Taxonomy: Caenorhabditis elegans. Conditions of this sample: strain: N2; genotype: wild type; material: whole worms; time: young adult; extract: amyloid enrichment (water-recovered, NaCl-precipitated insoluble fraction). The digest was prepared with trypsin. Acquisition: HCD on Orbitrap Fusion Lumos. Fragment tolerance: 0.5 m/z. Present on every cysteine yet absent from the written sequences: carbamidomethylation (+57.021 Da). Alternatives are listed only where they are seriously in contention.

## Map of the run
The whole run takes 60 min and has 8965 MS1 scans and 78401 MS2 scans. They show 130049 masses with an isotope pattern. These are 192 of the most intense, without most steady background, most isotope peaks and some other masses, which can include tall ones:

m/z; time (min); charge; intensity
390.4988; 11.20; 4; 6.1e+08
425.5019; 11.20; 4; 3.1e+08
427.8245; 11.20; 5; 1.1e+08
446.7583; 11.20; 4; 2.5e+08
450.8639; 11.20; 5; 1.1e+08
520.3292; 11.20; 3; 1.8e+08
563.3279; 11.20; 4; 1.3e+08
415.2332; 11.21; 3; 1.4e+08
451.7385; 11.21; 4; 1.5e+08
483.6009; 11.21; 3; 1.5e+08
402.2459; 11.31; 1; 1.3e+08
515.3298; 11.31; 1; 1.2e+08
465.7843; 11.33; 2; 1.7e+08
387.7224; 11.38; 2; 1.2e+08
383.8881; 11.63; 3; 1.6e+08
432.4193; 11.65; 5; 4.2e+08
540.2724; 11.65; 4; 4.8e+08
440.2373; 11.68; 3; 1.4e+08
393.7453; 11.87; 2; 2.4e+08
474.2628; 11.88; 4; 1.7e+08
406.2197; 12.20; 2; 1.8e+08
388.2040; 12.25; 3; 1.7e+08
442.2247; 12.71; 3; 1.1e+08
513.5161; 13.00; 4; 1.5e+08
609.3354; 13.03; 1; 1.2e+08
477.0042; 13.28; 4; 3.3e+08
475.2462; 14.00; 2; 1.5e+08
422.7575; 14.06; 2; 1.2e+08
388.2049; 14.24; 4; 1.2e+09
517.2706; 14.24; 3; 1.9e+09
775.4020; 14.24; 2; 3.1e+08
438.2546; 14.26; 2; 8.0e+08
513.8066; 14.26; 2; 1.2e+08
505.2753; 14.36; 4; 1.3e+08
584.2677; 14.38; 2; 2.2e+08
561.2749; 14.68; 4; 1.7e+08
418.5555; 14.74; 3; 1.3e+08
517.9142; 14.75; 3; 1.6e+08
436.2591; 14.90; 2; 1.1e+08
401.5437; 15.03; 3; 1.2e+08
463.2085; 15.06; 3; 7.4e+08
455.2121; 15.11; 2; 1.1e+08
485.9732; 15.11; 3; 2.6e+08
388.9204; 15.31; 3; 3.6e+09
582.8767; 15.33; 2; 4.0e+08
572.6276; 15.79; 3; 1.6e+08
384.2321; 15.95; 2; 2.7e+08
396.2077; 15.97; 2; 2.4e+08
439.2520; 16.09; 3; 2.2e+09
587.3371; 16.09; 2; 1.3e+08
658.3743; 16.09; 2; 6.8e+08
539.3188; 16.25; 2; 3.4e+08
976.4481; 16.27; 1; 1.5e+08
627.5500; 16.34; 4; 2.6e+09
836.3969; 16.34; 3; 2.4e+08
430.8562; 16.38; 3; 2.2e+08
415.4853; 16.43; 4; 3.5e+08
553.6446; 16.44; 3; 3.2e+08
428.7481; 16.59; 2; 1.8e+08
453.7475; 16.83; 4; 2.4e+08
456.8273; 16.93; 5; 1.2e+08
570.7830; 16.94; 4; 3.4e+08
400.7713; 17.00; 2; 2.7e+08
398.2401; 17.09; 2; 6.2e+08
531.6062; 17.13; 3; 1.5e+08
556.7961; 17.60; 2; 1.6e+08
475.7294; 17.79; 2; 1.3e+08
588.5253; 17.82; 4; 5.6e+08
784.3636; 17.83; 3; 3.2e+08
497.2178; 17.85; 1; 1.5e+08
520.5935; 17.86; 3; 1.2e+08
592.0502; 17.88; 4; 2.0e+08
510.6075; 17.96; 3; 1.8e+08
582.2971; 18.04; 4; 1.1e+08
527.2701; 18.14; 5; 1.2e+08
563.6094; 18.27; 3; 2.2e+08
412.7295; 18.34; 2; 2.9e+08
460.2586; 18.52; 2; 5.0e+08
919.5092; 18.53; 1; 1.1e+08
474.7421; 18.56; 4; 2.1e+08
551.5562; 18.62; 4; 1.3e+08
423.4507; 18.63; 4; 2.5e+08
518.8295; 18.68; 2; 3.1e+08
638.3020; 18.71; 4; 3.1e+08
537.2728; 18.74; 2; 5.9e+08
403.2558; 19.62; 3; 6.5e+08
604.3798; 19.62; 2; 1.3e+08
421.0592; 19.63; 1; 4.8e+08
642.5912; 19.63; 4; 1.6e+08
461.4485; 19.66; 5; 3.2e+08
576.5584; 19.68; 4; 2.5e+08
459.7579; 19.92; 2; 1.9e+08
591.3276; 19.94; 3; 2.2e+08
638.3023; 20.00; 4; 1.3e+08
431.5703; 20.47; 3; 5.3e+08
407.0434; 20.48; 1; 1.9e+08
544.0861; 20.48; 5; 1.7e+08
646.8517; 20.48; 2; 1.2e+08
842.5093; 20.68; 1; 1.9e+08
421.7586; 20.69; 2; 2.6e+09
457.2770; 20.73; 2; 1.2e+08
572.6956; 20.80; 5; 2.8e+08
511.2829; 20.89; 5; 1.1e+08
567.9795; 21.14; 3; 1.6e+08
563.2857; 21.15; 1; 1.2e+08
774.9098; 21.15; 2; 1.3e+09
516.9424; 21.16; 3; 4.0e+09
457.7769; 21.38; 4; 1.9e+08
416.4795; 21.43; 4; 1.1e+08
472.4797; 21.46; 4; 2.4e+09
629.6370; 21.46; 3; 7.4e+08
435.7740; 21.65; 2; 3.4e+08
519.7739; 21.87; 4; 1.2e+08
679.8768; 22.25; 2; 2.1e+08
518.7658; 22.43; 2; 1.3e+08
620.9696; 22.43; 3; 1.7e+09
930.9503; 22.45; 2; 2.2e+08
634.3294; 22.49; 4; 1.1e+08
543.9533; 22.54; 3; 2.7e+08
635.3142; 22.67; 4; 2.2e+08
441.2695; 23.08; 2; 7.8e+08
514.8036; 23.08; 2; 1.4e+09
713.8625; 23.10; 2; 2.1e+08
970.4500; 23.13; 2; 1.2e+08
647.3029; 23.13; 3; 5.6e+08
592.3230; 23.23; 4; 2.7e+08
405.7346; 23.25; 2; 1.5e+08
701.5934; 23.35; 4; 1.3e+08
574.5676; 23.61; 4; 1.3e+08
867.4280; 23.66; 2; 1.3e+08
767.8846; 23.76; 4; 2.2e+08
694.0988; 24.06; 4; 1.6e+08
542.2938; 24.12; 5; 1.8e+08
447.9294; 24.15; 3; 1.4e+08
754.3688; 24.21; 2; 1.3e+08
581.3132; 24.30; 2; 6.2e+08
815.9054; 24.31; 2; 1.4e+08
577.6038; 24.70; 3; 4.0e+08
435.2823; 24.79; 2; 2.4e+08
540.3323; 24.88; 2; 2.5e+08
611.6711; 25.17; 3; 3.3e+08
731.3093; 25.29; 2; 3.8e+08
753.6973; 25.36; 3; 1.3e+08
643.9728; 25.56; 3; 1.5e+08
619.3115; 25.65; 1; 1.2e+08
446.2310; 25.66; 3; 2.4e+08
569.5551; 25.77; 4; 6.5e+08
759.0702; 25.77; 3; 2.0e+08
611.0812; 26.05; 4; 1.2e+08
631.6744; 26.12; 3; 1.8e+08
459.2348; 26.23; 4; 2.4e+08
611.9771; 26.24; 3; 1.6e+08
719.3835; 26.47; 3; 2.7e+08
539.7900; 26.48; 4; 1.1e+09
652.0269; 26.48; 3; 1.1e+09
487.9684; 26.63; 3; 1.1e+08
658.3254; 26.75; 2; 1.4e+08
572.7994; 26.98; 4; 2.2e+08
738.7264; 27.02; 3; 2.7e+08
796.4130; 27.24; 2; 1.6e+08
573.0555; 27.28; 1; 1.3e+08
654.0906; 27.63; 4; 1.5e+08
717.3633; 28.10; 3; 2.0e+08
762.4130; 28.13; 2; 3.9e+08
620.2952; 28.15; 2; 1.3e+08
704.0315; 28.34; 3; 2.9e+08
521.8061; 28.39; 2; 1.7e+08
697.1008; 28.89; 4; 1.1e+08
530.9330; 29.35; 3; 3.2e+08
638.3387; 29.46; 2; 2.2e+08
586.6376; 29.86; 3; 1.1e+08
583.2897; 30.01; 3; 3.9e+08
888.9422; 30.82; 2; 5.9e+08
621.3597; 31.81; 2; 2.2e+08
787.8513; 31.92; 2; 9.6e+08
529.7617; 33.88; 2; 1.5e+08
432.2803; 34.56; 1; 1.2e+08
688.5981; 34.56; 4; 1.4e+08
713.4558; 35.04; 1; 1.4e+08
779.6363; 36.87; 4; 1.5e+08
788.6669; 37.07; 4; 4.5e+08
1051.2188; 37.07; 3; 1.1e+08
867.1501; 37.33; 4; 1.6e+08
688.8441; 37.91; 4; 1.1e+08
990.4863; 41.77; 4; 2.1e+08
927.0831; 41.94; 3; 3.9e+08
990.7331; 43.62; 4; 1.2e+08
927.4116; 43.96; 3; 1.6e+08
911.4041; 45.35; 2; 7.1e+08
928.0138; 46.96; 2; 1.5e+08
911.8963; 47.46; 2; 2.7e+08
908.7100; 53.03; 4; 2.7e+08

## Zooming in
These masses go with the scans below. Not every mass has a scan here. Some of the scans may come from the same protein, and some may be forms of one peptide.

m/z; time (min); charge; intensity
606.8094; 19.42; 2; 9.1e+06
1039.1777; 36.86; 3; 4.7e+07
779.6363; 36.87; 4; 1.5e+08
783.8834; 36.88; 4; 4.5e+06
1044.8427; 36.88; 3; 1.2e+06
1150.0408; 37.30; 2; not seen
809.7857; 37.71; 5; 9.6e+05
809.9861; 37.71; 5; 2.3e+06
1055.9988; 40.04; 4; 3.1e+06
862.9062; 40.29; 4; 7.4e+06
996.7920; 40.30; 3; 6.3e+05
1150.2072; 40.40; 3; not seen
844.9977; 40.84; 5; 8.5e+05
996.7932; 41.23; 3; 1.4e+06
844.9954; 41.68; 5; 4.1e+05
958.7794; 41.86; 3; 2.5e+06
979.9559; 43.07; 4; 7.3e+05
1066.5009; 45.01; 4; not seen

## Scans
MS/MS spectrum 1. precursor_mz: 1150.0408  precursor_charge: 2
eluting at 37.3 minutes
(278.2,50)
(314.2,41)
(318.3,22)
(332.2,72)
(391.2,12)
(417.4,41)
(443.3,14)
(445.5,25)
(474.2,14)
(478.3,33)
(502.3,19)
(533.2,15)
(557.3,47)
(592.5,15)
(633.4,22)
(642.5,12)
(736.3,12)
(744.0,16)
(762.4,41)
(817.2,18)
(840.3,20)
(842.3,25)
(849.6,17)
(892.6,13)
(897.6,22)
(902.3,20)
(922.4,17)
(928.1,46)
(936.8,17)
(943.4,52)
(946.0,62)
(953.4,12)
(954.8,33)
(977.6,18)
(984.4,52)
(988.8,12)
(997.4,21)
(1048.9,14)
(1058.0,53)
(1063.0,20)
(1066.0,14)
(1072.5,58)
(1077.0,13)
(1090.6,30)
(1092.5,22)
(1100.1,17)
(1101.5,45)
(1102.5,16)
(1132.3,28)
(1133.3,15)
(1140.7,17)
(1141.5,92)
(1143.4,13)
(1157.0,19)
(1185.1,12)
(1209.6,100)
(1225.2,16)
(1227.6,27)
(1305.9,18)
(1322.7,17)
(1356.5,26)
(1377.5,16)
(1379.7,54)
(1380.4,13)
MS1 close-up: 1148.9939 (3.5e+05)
Labelled peaks: 278.2: y2 | 391.2: y3 | 478.3: y4 | 592.5: y5 | 842.3: y7 | 943.4: y8 | 1072.5: y9 | 1209.6: y10 | 1322.7: y11 | 1379.7: y12 | 928.1: y17^2+ | 984.4: y18^2+ | 1058.0: y19^2+ | 1101.5: y20^2+ | 332.2: b3 | 502.3: b5 | 633.4: b6 | 762.4: b7 | 849.6: b8 | 977.6: b10 | 1090.6: b11 | 1227.6: b12 | 1356.5: b13 | 314.2: b3-H2O | 474.2: a5 | 892.6: a9 | 1141.5: p-H2O^2+
Possible identities: {"PSFLGMESAGIHETSYNSIMK": 0.99}

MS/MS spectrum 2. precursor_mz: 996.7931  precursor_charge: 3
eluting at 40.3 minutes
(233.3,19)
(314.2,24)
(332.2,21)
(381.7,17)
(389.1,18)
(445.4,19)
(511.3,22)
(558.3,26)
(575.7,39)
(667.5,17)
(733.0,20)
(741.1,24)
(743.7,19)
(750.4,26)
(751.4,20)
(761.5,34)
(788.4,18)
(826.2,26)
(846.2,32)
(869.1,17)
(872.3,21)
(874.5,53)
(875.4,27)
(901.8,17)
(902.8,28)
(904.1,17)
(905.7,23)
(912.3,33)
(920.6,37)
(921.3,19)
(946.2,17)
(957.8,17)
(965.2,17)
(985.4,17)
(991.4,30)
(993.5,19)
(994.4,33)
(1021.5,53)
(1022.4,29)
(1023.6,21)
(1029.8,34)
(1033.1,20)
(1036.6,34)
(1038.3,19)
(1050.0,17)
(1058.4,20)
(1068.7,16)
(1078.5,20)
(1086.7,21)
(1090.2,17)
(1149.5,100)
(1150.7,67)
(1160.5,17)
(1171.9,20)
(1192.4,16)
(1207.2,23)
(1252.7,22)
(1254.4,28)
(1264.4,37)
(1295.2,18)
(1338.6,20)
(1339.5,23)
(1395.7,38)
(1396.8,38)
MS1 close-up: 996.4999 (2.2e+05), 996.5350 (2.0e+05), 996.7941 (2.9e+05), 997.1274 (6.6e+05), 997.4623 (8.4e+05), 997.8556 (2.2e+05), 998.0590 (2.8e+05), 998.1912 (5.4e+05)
Labelled peaks: 750.4: y6 | 991.4: y9 | 1078.5: y10 | 1338.6: y12 | 1395.7: y13 | 872.3: y16^2+ | 1058.4: y19^2+ | 761.5: b6 | 874.5: b7 | 1021.5: b8 | 511.3: b8^2+ | 1149.5: b9 | 575.7: b9^2+ | 667.5: b11^2+ | 741.1: b12^2+ | 826.2: b14^2+ | 920.6: y8 or y17^2+ | 875.4: b7 13C | 1022.4: b8 13C | 1396.8: y13 13C
Possible identities: {"FRCPEALFQPSFLGMESAGIHETSYN": 0.99}

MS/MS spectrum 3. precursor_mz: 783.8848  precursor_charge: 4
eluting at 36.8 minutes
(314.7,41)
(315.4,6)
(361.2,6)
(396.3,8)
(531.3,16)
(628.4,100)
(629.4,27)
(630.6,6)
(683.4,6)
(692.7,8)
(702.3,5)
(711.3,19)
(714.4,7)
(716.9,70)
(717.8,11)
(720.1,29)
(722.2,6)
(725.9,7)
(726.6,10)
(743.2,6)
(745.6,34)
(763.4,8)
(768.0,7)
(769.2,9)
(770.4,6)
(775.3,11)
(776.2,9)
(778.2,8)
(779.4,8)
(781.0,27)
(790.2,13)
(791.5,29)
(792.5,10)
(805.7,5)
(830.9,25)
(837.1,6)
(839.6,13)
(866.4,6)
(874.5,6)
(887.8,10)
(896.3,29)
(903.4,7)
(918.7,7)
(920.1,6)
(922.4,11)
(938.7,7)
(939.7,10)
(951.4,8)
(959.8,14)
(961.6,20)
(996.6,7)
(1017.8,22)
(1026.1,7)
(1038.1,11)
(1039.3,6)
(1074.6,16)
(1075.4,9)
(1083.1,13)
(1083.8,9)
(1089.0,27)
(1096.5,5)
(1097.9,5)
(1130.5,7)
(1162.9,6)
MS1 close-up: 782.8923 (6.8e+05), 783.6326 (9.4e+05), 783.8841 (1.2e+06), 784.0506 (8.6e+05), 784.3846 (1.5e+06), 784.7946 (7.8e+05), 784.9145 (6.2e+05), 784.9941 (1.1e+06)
Labelled peaks: 531.3: y5 | 628.4: y6 | 314.7: y6^2+ | 791.5: y7 | 396.3: y7^2+ | 938.7: y8 | 790.2: b13^2+ | 839.6: b14^2+ | 896.3: b15^2+ | 939.7: b16^2+ | 996.6: b18^2+ | 1038.1: b19-H2O^2+ | 629.4: y6 13C | 792.5: y7 13C
Possible identities: {"CDIDIRKDLYANTVLSGGTTM[Oxidation]YPGIADR at M+1": 0.90}

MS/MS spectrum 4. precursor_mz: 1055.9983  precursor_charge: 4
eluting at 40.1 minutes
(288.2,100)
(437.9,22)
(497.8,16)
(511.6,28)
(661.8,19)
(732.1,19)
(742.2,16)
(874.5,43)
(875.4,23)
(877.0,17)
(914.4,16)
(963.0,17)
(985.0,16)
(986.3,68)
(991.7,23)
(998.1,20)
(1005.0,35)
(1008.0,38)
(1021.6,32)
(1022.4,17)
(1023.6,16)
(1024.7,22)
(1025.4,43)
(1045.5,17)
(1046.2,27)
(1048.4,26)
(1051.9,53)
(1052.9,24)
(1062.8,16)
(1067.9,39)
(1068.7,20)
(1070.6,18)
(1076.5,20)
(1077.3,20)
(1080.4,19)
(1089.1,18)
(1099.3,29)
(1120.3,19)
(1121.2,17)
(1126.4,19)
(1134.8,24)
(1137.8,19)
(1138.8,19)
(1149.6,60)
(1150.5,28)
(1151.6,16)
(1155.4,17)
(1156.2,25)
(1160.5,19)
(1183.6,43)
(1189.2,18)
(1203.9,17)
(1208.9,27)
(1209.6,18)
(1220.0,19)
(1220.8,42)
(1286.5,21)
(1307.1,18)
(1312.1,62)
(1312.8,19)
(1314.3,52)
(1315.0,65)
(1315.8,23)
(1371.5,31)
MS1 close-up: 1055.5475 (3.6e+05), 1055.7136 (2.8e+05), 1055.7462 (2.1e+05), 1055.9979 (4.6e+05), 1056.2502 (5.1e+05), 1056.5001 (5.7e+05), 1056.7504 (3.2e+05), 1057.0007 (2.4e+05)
Labelled peaks: 288.2: y2 | 991.7: y16^2+ | 1076.5: y18^2+ | 1155.4: y20^2+ | 1220.0: y21^2+ | 1314.3: y23^2+ | 914.4: y24^3+ | 1024.7: y27^3+ | 874.5: b7 | 437.9: b7^2+ | 1021.6: b8 | 511.6: b8^2+ | 1149.6: b9 | 1120.3: b20^2+ | 875.4: b7 13C | 1150.5: b9 13C
Possible identities: {"FRCPEALFQPSFLGMESAGIHETSYNSIMKCDIDIR at M+1": 0.35}

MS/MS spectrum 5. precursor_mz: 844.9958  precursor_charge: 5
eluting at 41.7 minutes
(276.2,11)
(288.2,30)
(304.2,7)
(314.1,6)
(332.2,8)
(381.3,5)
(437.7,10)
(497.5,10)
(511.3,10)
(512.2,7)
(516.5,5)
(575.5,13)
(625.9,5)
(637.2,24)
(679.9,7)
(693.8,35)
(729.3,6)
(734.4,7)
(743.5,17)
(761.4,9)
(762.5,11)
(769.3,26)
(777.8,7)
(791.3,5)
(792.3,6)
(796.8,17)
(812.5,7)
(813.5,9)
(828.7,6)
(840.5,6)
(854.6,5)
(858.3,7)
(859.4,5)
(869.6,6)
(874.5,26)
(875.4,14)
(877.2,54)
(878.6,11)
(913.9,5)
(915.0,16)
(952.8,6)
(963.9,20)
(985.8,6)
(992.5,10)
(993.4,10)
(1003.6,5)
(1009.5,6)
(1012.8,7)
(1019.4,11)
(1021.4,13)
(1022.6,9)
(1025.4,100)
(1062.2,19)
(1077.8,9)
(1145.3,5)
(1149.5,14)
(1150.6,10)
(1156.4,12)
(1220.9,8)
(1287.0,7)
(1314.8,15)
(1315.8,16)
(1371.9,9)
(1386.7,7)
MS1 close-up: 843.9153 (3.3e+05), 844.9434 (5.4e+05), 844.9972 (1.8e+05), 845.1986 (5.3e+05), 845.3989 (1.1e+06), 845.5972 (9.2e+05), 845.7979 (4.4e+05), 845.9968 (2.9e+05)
Relative to scan 2, this peptide measures about 1232.59 Da heavier. The peaks in common include scan 2's b6, b7, b8, b8^2+, b9 and b9^2+.
Labelled peaks: 288.2: y2 | 516.5: y4 | 791.3: y6 | 625.9: y10^2+ | 1156.4: y20^2+ | 1314.8: y23^2+ | 877.2: y23^3+ | 304.2: b2 | 761.4: b6 | 381.3: b6^2+ | 874.5: b7 | 437.7: b7^2+ | 1021.4: b8 | 511.3: b8^2+ | 1149.5: b9 | 575.5: b9^2+ | 276.2: a2 | 875.4: b7 13C | 1022.6: b8 13C | 1150.6: b9 13C
Possible identities: {"FRCPEALFQPSFLGMESAGIHETSYN[Deamidated]SIMKCDIDIR": 0.75}

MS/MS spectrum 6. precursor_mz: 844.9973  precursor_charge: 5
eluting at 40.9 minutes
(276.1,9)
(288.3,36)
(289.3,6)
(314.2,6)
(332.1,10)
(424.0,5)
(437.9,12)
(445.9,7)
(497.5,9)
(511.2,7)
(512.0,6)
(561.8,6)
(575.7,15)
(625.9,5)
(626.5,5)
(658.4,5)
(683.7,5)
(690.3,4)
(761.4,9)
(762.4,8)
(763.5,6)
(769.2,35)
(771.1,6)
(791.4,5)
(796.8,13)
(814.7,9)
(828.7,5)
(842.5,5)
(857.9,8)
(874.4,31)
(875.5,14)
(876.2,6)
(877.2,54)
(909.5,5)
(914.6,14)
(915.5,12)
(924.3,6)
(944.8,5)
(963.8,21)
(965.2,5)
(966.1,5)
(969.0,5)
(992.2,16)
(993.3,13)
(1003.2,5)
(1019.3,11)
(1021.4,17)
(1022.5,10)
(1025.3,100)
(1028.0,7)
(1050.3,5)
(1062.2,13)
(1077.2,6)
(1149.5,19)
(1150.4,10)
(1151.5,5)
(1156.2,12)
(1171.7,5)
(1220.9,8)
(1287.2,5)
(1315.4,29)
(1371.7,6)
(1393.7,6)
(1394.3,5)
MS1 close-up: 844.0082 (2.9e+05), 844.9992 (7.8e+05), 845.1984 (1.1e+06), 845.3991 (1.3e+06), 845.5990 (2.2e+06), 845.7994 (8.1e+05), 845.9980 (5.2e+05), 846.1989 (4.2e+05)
Against scan 2, this peptide measures about 1232.59 Da heavier. Recurring here: scan 2's b6, b7, b8, b8^2+, b9 and b9^2+.
Labelled peaks: 288.3: y2 | 791.4: y6 | 625.9: y10^2+ | 992.2: y16^2+ | 1077.2: y18^2+ | 1156.2: y20^2+ | 857.9: y22^3+ | 877.2: y23^3+ | 963.8: y25^3+ | 690.3: b5 | 761.4: b6 | 874.4: b7 | 437.9: b7^2+ | 1021.4: b8 | 511.2: b8^2+ | 1149.5: b9 | 575.7: b9^2+ | 276.1: a2 | 914.6: y24^3+ or y15-H2O^2+ | 875.5: b7 13C | 1022.5: b8 13C | 1150.4: b9 13C
Possible identities: {"FRCPEALFQPSFLGMESAGIHETSYN[Deamidated]SIMKCDIDIR": 0.85}

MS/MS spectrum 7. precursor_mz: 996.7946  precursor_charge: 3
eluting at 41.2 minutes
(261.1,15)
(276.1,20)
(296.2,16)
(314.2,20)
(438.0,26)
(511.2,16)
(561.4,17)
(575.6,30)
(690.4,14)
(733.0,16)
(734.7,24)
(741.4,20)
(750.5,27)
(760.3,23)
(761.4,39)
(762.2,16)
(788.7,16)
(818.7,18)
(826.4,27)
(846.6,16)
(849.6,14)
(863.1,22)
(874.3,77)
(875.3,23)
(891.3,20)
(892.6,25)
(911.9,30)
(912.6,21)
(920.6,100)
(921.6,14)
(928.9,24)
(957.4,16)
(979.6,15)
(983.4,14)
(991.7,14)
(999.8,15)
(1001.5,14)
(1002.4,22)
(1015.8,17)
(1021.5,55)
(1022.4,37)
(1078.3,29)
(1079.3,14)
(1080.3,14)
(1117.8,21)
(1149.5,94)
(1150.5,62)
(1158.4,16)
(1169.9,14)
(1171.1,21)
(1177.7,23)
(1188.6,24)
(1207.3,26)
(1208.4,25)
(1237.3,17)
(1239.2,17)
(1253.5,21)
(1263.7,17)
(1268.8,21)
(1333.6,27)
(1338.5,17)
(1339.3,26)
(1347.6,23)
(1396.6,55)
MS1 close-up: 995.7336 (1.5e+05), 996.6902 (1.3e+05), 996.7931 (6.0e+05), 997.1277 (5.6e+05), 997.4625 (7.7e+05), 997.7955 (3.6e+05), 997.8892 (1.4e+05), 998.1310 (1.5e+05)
The same precursor as scan 2. The peaks in common include scan 2's b7, b8, b8^2+, b9, b14^2+, y6, y10 and y12.
Labelled peaks: 296.2: y2 | 750.5: y6 | 1078.3: y10 | 1207.3: y11 | 1338.5: y12 | 690.4: b5 | 761.4: b6 | 874.3: b7 | 1021.5: b8 | 511.2: b8^2+ | 1149.5: b9 | 1333.6: b11 | 826.4: b14^2+ | 891.3: b15^2+ | 999.8: b17^2+ | 1188.6: b21^2+ | 1253.5: b22^2+ | 1347.6: b24^2+ | 276.1: a2 | 920.6: y17^2+ or y8 | 762.2: b6 13C | 875.3: b7 13C | 1022.4: b8 13C | 1079.3: y10 13C | 1150.5: b9 13C
Possible identities: {"FRCPEALFQPSFLGMESAGIHETSYN": 0.99}

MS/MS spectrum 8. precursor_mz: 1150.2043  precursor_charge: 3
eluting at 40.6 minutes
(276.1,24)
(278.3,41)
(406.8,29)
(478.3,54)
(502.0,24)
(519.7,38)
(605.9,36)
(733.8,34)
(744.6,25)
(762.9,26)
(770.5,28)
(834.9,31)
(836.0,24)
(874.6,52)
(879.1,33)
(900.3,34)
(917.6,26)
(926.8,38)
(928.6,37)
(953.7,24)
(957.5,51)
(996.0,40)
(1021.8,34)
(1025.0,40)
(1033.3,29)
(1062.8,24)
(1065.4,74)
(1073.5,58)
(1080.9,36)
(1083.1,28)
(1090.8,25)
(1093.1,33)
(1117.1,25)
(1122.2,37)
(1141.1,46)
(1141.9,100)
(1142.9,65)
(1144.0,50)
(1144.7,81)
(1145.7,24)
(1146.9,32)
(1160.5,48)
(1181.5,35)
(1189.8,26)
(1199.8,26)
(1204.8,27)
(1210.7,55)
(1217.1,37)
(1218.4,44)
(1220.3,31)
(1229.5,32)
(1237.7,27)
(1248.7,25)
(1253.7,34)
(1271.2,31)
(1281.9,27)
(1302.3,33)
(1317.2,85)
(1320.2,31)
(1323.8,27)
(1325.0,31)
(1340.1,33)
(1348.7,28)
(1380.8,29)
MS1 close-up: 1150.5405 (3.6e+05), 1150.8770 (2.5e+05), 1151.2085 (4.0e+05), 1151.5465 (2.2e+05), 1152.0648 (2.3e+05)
Labelled peaks: 278.3: y2 | 478.3: y4 | 1073.5: y9 | 1210.7: y10 | 1323.8: y11 | 1380.8: y12 | 834.9: y15^2+ | 900.3: y16^2+ | 928.6: y17^2+ | 996.0: y27^3+ | 874.6: b7 | 1144.7: p-H2O^3+
Possible identities: {"FRCPEALFQPSFLGMESAGIHETSYN[Deamidated]SIMK": 0.85}

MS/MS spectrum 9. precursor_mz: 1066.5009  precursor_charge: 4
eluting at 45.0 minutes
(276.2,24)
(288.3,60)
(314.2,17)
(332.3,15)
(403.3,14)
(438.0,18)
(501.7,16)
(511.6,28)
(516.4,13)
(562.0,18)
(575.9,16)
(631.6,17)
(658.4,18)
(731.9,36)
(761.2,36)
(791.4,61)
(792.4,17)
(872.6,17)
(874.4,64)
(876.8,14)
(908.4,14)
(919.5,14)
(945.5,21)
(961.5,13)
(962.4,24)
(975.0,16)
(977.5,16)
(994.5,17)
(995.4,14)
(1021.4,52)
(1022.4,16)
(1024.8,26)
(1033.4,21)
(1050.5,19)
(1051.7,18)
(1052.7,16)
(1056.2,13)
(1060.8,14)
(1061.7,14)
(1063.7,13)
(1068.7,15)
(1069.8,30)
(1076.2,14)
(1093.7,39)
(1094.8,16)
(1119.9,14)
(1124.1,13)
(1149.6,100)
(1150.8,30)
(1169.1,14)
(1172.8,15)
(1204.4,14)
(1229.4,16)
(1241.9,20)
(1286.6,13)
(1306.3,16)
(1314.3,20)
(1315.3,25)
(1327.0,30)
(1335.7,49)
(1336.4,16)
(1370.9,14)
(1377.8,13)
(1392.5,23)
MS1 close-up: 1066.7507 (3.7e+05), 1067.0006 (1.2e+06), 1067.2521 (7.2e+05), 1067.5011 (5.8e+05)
Compared with scan 6, the neutral mass is about 42.02 Da heavier. Recurring here: that scan's b6, b7, b7^2+, b8, b9, y2 and y6.
Labelled peaks: 288.3: y2 | 403.3: y3 | 516.4: y4 | 631.6: y5 | 791.4: y6 | 962.4: y7 | 1093.7: y8 | 1069.8: y17^2+ | 1241.9: y21^2+ | 1335.7: y23^2+ | 1392.5: y24^2+ | 761.2: b6 | 874.4: b7 | 438.0: b7^2+ | 1021.4: b8 | 1149.6: b9 | 1063.7: b19^2+ | 945.5: y7-NH3 | 276.2: a2 | 792.4: y6 13C | 1022.4: b8 13C | 1094.8: y8 13C
Possible identities: {"FRCPEALFQPSFLGMESAGIHETSYNSIMK[Carbamyl]CDIDIR": 0.65}

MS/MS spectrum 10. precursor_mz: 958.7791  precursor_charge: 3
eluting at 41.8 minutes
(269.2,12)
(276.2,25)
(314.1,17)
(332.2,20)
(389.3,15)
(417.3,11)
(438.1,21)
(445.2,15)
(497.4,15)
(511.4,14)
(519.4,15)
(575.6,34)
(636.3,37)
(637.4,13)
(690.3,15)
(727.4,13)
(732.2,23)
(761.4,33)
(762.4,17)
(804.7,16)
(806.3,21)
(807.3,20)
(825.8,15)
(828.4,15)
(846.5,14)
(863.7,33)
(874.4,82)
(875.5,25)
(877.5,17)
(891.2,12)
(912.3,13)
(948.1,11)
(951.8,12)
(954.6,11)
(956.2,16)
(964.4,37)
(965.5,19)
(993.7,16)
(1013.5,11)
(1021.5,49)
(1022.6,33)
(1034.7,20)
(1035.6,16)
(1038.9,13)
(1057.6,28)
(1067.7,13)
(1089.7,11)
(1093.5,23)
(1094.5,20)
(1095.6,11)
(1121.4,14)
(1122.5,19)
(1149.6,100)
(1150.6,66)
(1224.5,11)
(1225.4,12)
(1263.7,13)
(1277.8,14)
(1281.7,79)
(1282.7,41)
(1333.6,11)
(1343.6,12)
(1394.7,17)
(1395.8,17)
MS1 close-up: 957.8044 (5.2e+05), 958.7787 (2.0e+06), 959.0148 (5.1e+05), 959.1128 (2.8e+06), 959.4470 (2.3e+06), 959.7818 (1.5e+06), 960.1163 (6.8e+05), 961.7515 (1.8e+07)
Against scan 2, the neutral mass is about 114.04 Da lighter. Recurring here: that scan's b6, b7, b8, b8^2+, b9 and b9^2+. Moved by the same mass: that scan's y6 to 636.3 (y5 here), y9 to 877.5 (y8 here), y10 to 964.4 (y9 here), y12 to 1224.5 (y11 here), y13 to 1281.7 (y12 here).
Labelled peaks: 269.2: y2 | 636.3: y5 | 806.3: y7 | 877.5: y8 | 964.4: y9 | 1093.5: y10 | 1224.5: y11 | 1281.7: y12 | 1394.7: y13 | 863.7: y16^2+ | 1057.6: y19^2+ | 690.3: b5 | 761.4: b6 | 874.4: b7 | 1021.5: b8 | 511.4: b8^2+ | 1149.6: b9 | 575.6: b9^2+ | 1333.6: b11 | 956.2: b16^2+ | 276.2: a2 | 846.5: a7 | 637.4: y5 13C | 762.4: b6 13C | 875.5: b7 13C | 965.5: y9 13C | 1022.6: b8 13C | 1094.5: y10 13C | 1150.6: b9 13C | 1282.7: y12 13C | 1395.8: y13 13C
Possible identities: {"FRCPEALFQPSFLGMESAGIHETSY": 0.99}

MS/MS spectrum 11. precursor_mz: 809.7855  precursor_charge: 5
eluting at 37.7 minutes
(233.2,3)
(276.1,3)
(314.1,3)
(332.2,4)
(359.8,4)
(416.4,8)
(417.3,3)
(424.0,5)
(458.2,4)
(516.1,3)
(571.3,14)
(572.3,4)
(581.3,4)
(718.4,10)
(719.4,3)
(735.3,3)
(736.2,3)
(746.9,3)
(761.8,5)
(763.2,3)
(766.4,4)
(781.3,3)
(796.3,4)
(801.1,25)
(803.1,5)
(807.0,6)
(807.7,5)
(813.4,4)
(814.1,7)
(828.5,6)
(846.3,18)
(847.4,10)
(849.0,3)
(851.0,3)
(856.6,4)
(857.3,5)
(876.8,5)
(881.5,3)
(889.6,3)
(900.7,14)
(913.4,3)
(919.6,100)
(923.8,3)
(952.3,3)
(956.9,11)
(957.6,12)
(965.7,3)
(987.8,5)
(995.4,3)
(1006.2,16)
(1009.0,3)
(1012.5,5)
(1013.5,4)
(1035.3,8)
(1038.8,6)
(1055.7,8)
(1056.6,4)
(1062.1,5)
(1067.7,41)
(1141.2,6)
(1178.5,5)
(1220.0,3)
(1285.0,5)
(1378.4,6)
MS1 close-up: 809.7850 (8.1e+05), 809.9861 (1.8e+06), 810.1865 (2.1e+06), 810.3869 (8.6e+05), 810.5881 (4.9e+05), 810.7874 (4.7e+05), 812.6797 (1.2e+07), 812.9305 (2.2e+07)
Labelled peaks: 416.4: y3 | 919.6: y7 | 1178.5: y9 | 1055.7: y17^2+ | 956.9: y25^3+ | 1006.2: y26^3+ | 458.2: b4 | 571.3: b5 | 718.4: b6 | 846.3: b7 | 1012.5: b9-H2O | 417.3: y3 13C | 572.3: b5 13C | 719.4: b6 13C | 847.4: b7 13C
Possible identities: {"CPEALFQPSFLGMESAGIHETSYNSIMKCDIDIRK": 0.90}

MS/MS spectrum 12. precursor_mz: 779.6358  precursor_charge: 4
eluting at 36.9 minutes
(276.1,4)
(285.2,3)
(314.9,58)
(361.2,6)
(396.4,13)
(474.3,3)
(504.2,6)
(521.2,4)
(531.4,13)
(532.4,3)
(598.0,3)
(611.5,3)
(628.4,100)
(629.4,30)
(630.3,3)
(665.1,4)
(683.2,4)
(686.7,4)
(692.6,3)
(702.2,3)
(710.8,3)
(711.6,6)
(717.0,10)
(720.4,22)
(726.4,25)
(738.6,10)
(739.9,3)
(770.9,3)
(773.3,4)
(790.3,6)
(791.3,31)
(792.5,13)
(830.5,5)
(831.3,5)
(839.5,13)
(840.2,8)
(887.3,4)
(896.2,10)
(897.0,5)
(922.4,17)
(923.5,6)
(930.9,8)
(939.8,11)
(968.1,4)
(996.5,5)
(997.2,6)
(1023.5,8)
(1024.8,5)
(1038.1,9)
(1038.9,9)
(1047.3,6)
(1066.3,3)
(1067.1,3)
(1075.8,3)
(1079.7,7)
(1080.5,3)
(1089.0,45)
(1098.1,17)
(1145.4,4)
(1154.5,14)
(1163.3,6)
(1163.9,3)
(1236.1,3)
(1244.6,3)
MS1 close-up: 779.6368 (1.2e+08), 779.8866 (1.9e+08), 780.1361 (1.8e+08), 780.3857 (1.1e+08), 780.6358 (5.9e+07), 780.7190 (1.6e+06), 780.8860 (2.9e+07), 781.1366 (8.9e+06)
Labelled peaks: 474.3: y4 | 531.4: y5 | 628.4: y6 | 314.9: y6^2+ | 791.3: y7 | 396.4: y7^2+ | 922.4: y8 | 1023.5: y9 | 276.1: b2 | 504.2: b4 | 839.5: b14^2+ | 896.2: b15^2+ | 939.8: b16^2+ | 968.1: b17^2+ | 996.5: b18^2+ | 1244.6: b22^2+ | 1038.1: b19-H2O^2+ | 1089.0: b20-H2O^2+ or b20-NH3^2+ | 1154.5: b21-NH3^2+ or b21-H2O^2+ | 532.4: y5 13C | 629.4: y6 13C | 923.5: y8 13C
Possible identities: {"CDIDIRKDLYANTVLSGGTTMYPGIADR": 0.99}

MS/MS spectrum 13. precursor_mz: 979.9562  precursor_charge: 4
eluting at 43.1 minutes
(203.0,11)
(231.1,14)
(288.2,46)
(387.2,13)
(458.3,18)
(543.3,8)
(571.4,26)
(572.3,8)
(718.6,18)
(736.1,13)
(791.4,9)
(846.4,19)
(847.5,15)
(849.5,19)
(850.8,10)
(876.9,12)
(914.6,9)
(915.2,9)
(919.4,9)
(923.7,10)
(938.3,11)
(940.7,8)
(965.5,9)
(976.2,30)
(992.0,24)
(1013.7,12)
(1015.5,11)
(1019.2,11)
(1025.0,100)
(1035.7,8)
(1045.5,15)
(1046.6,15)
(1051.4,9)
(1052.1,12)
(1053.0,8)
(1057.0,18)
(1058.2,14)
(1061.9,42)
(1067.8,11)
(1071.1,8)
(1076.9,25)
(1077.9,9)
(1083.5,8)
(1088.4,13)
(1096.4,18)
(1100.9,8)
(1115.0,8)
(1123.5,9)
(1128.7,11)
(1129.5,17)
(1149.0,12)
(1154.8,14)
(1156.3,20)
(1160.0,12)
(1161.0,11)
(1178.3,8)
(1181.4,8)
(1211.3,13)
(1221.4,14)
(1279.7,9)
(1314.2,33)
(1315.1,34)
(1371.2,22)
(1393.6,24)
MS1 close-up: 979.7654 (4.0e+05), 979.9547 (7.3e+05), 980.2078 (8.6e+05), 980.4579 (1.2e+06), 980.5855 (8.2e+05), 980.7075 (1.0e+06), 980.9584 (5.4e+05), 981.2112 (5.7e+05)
Against scan 11, the neutral mass is about 128.10 Da lighter. The peaks in common include that scan's b4, b5 and b7. Shifted by that mass: that scan's y3 to 288.2 (y2 here), y7 to 791.4 (y6 here).
Labelled peaks: 288.2: y2 | 791.4: y6 | 919.4: y7 | 1076.9: y18^2+ | 1314.2: y23^2+ | 387.2: b3 | 458.3: b4 | 571.4: b5 | 846.4: b7 | 1096.4: b29^3+ | 543.3: a5 | 572.3: b5 13C
Possible identities: {"CPEALFQPSFLGMESAGIHETSYNSIMKCDIDIR": 0.90}

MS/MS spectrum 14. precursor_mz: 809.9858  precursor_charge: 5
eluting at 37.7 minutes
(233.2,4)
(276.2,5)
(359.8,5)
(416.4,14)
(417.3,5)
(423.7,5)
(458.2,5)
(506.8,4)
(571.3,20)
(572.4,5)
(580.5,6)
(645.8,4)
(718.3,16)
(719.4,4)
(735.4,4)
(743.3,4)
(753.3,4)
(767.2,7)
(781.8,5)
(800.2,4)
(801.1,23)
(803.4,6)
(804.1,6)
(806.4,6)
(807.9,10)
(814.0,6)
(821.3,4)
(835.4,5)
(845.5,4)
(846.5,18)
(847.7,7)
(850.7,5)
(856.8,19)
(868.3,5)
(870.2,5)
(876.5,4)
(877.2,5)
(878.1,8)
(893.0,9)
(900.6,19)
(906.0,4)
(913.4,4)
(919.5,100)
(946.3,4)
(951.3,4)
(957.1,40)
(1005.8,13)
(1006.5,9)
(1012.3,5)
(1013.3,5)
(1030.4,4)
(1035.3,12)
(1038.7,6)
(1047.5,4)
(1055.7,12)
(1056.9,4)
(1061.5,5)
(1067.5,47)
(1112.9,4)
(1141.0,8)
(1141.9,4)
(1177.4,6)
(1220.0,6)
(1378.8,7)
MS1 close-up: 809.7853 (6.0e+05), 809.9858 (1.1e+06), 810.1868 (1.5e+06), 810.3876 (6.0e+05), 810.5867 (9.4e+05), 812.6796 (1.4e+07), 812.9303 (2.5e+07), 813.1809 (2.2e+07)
Labelled peaks: 416.4: y3 | 919.5: y7 | 1378.8: y11 | 1055.7: y17^2+ | 856.8: y22^3+ | 957.1: y25^3+ | 1005.8: y26^3+ | 1035.3: y27^3+ | 1067.5: y28^3+ | 458.2: b4 | 571.3: b5 | 718.3: b6 | 846.5: b7 | 417.3: y3 13C | 572.4: b5 13C | 719.4: b6 13C
Possible identities: {"CPEALFQPSFLGMESAGIHETSYNSIMKCDIDIRK at M+1": 0.85}

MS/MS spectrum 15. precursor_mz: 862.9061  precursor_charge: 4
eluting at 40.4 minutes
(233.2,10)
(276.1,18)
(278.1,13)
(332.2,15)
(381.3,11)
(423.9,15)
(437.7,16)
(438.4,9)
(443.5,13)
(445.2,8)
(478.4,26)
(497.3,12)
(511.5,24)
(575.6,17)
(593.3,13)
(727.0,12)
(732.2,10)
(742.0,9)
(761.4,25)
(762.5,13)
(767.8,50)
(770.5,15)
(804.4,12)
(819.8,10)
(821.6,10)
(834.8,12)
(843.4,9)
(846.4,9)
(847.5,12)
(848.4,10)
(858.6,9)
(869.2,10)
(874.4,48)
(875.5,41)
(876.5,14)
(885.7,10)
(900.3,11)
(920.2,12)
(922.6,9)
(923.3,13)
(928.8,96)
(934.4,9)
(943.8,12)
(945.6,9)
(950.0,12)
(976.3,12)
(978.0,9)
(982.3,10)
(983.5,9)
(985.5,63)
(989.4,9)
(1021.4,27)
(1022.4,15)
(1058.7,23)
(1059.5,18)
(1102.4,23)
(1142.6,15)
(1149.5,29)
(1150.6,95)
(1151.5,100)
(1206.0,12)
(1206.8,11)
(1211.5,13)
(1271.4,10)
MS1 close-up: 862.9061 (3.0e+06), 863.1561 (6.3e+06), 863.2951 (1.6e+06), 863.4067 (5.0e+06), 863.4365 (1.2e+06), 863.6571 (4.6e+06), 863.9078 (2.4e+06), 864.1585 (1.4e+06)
Same neutral mass as scan 8, in a different charge state and at about the same time. Shared peaks include that scan's b7, y2, y4 and y17^2+.
Labelled peaks: 278.1: y2 | 478.4: y4 | 593.3: y5 | 843.4: y7 | 928.8: y17^2+ | 1058.7: y19^2+ | 1102.4: y20^2+ | 1150.6: y21^2+ | 767.8: y21^3+ | 381.3: b6^2+ | 874.4: b7 | 437.7: b7^2+ | 1021.4: b8 | 511.5: b8^2+ | 1149.5: b9 | 276.1: a2 | 858.6: p-H2O^4+ | 1022.4: b8 13C
Possible identities: {"FRCPEALFQPSFLGMESAGIHETSYN[Deamidated]SIMK": 0.90}

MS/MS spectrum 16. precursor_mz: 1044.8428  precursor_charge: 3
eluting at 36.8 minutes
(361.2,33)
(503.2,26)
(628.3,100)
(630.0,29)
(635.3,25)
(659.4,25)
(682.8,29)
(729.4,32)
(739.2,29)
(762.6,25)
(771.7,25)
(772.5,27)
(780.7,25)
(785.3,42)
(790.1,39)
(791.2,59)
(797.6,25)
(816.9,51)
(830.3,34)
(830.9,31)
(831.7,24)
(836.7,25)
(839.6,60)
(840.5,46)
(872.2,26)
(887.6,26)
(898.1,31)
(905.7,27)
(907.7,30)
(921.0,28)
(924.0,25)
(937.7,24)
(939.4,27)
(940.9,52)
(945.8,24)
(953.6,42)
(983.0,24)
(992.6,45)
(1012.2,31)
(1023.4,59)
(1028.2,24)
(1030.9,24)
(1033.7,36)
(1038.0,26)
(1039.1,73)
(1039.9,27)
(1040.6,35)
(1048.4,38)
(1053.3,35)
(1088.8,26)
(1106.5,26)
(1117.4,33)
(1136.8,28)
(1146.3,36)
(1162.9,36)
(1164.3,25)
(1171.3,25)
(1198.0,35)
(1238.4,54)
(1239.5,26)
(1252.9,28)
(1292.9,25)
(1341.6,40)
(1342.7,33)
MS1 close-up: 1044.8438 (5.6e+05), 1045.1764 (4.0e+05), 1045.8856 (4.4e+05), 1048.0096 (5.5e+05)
Labelled peaks: 361.2: y3 | 628.3: y6 | 791.2: y7 | 1341.6: y13 | 790.1: b13^2+ | 839.6: b14^2+ | 939.4: b16^2+ | 1252.9: b22^2+ | 1038.0: b19-H2O^2+ | 1088.8: b20-H2O^2+ | 1171.3: b21^2+ or y22-H2O^2+ | 1342.7: y13 13C
Possible identities: {"CDIDIRKDLYANTVLSGGTTM[Oxidation]YPGIADR at M+1": 0.90}

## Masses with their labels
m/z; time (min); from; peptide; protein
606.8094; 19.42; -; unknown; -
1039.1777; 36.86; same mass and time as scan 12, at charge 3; CDIDIRKDLYANTVLSGGTTMYPGIADR; act-4 (or a close relative)
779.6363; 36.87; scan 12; CDIDIRKDLYANTVLSGGTTMYPGIADR; act-4 (or a close relative)
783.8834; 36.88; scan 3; CDIDIRKDLYANTVLSGGTTM[Oxidation]YPGIADR at M+1; act-4 (or a close relative)
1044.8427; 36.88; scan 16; CDIDIRKDLYANTVLSGGTTM[Oxidation]YPGIADR at M+1; act-4 (or a close relative)
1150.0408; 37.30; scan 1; PSFLGMESAGIHETSYNSIMK; act-4 (or a close relative)
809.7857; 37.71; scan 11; CPEALFQPSFLGMESAGIHETSYNSIMKCDIDIRK; act-4 (or a close relative)
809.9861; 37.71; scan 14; CPEALFQPSFLGMESAGIHETSYNSIMKCDIDIRK at M+1; act-4 (or a close relative)
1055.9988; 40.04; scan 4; FRCPEALFQPSFLGMESAGIHETSYNSIMKCDIDIR at M+1 (only a guess); act-4 (or a close relative), if the peptide is right
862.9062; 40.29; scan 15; FRCPEALFQPSFLGMESAGIHETSYN[Deamidated]SIMK; act-4 (or a close relative)
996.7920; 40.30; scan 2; FRCPEALFQPSFLGMESAGIHETSYN; act-4 (or a close relative)
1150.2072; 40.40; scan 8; FRCPEALFQPSFLGMESAGIHETSYN[Deamidated]SIMK; act-4 (or a close relative)
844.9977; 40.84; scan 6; FRCPEALFQPSFLGMESAGIHETSYN[Deamidated]SIMKCDIDIR; act-4 (or a close relative)
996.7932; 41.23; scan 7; FRCPEALFQPSFLGMESAGIHETSYN; act-4 (or a close relative)
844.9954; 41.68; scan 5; FRCPEALFQPSFLGMESAGIHETSYN[Deamidated]SIMKCDIDIR (uncertain); act-4 (or a close relative), if the peptide is right
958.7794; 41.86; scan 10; FRCPEALFQPSFLGMESAGIHETSY; act-4 (or a close relative)
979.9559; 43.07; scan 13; CPEALFQPSFLGMESAGIHETSYNSIMKCDIDIR; act-4 (or a close relative)
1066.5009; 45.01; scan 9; FRCPEALFQPSFLGMESAGIHETSYNSIMK[Carbamyl]CDIDIR (uncertain); act-4 (or a close relative), if the peptide is right

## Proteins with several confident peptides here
- Scans 1, 2, 3, 6, 7, 8, 10, 11, 12, 13, 14, 15 and 16: 8 peptides of Actin-4 (act-4, P10986). These scans cover residues 256-313 of its 376 residues. Each could also come from a close relative. Scans 4, 5 and 9 may belong here too.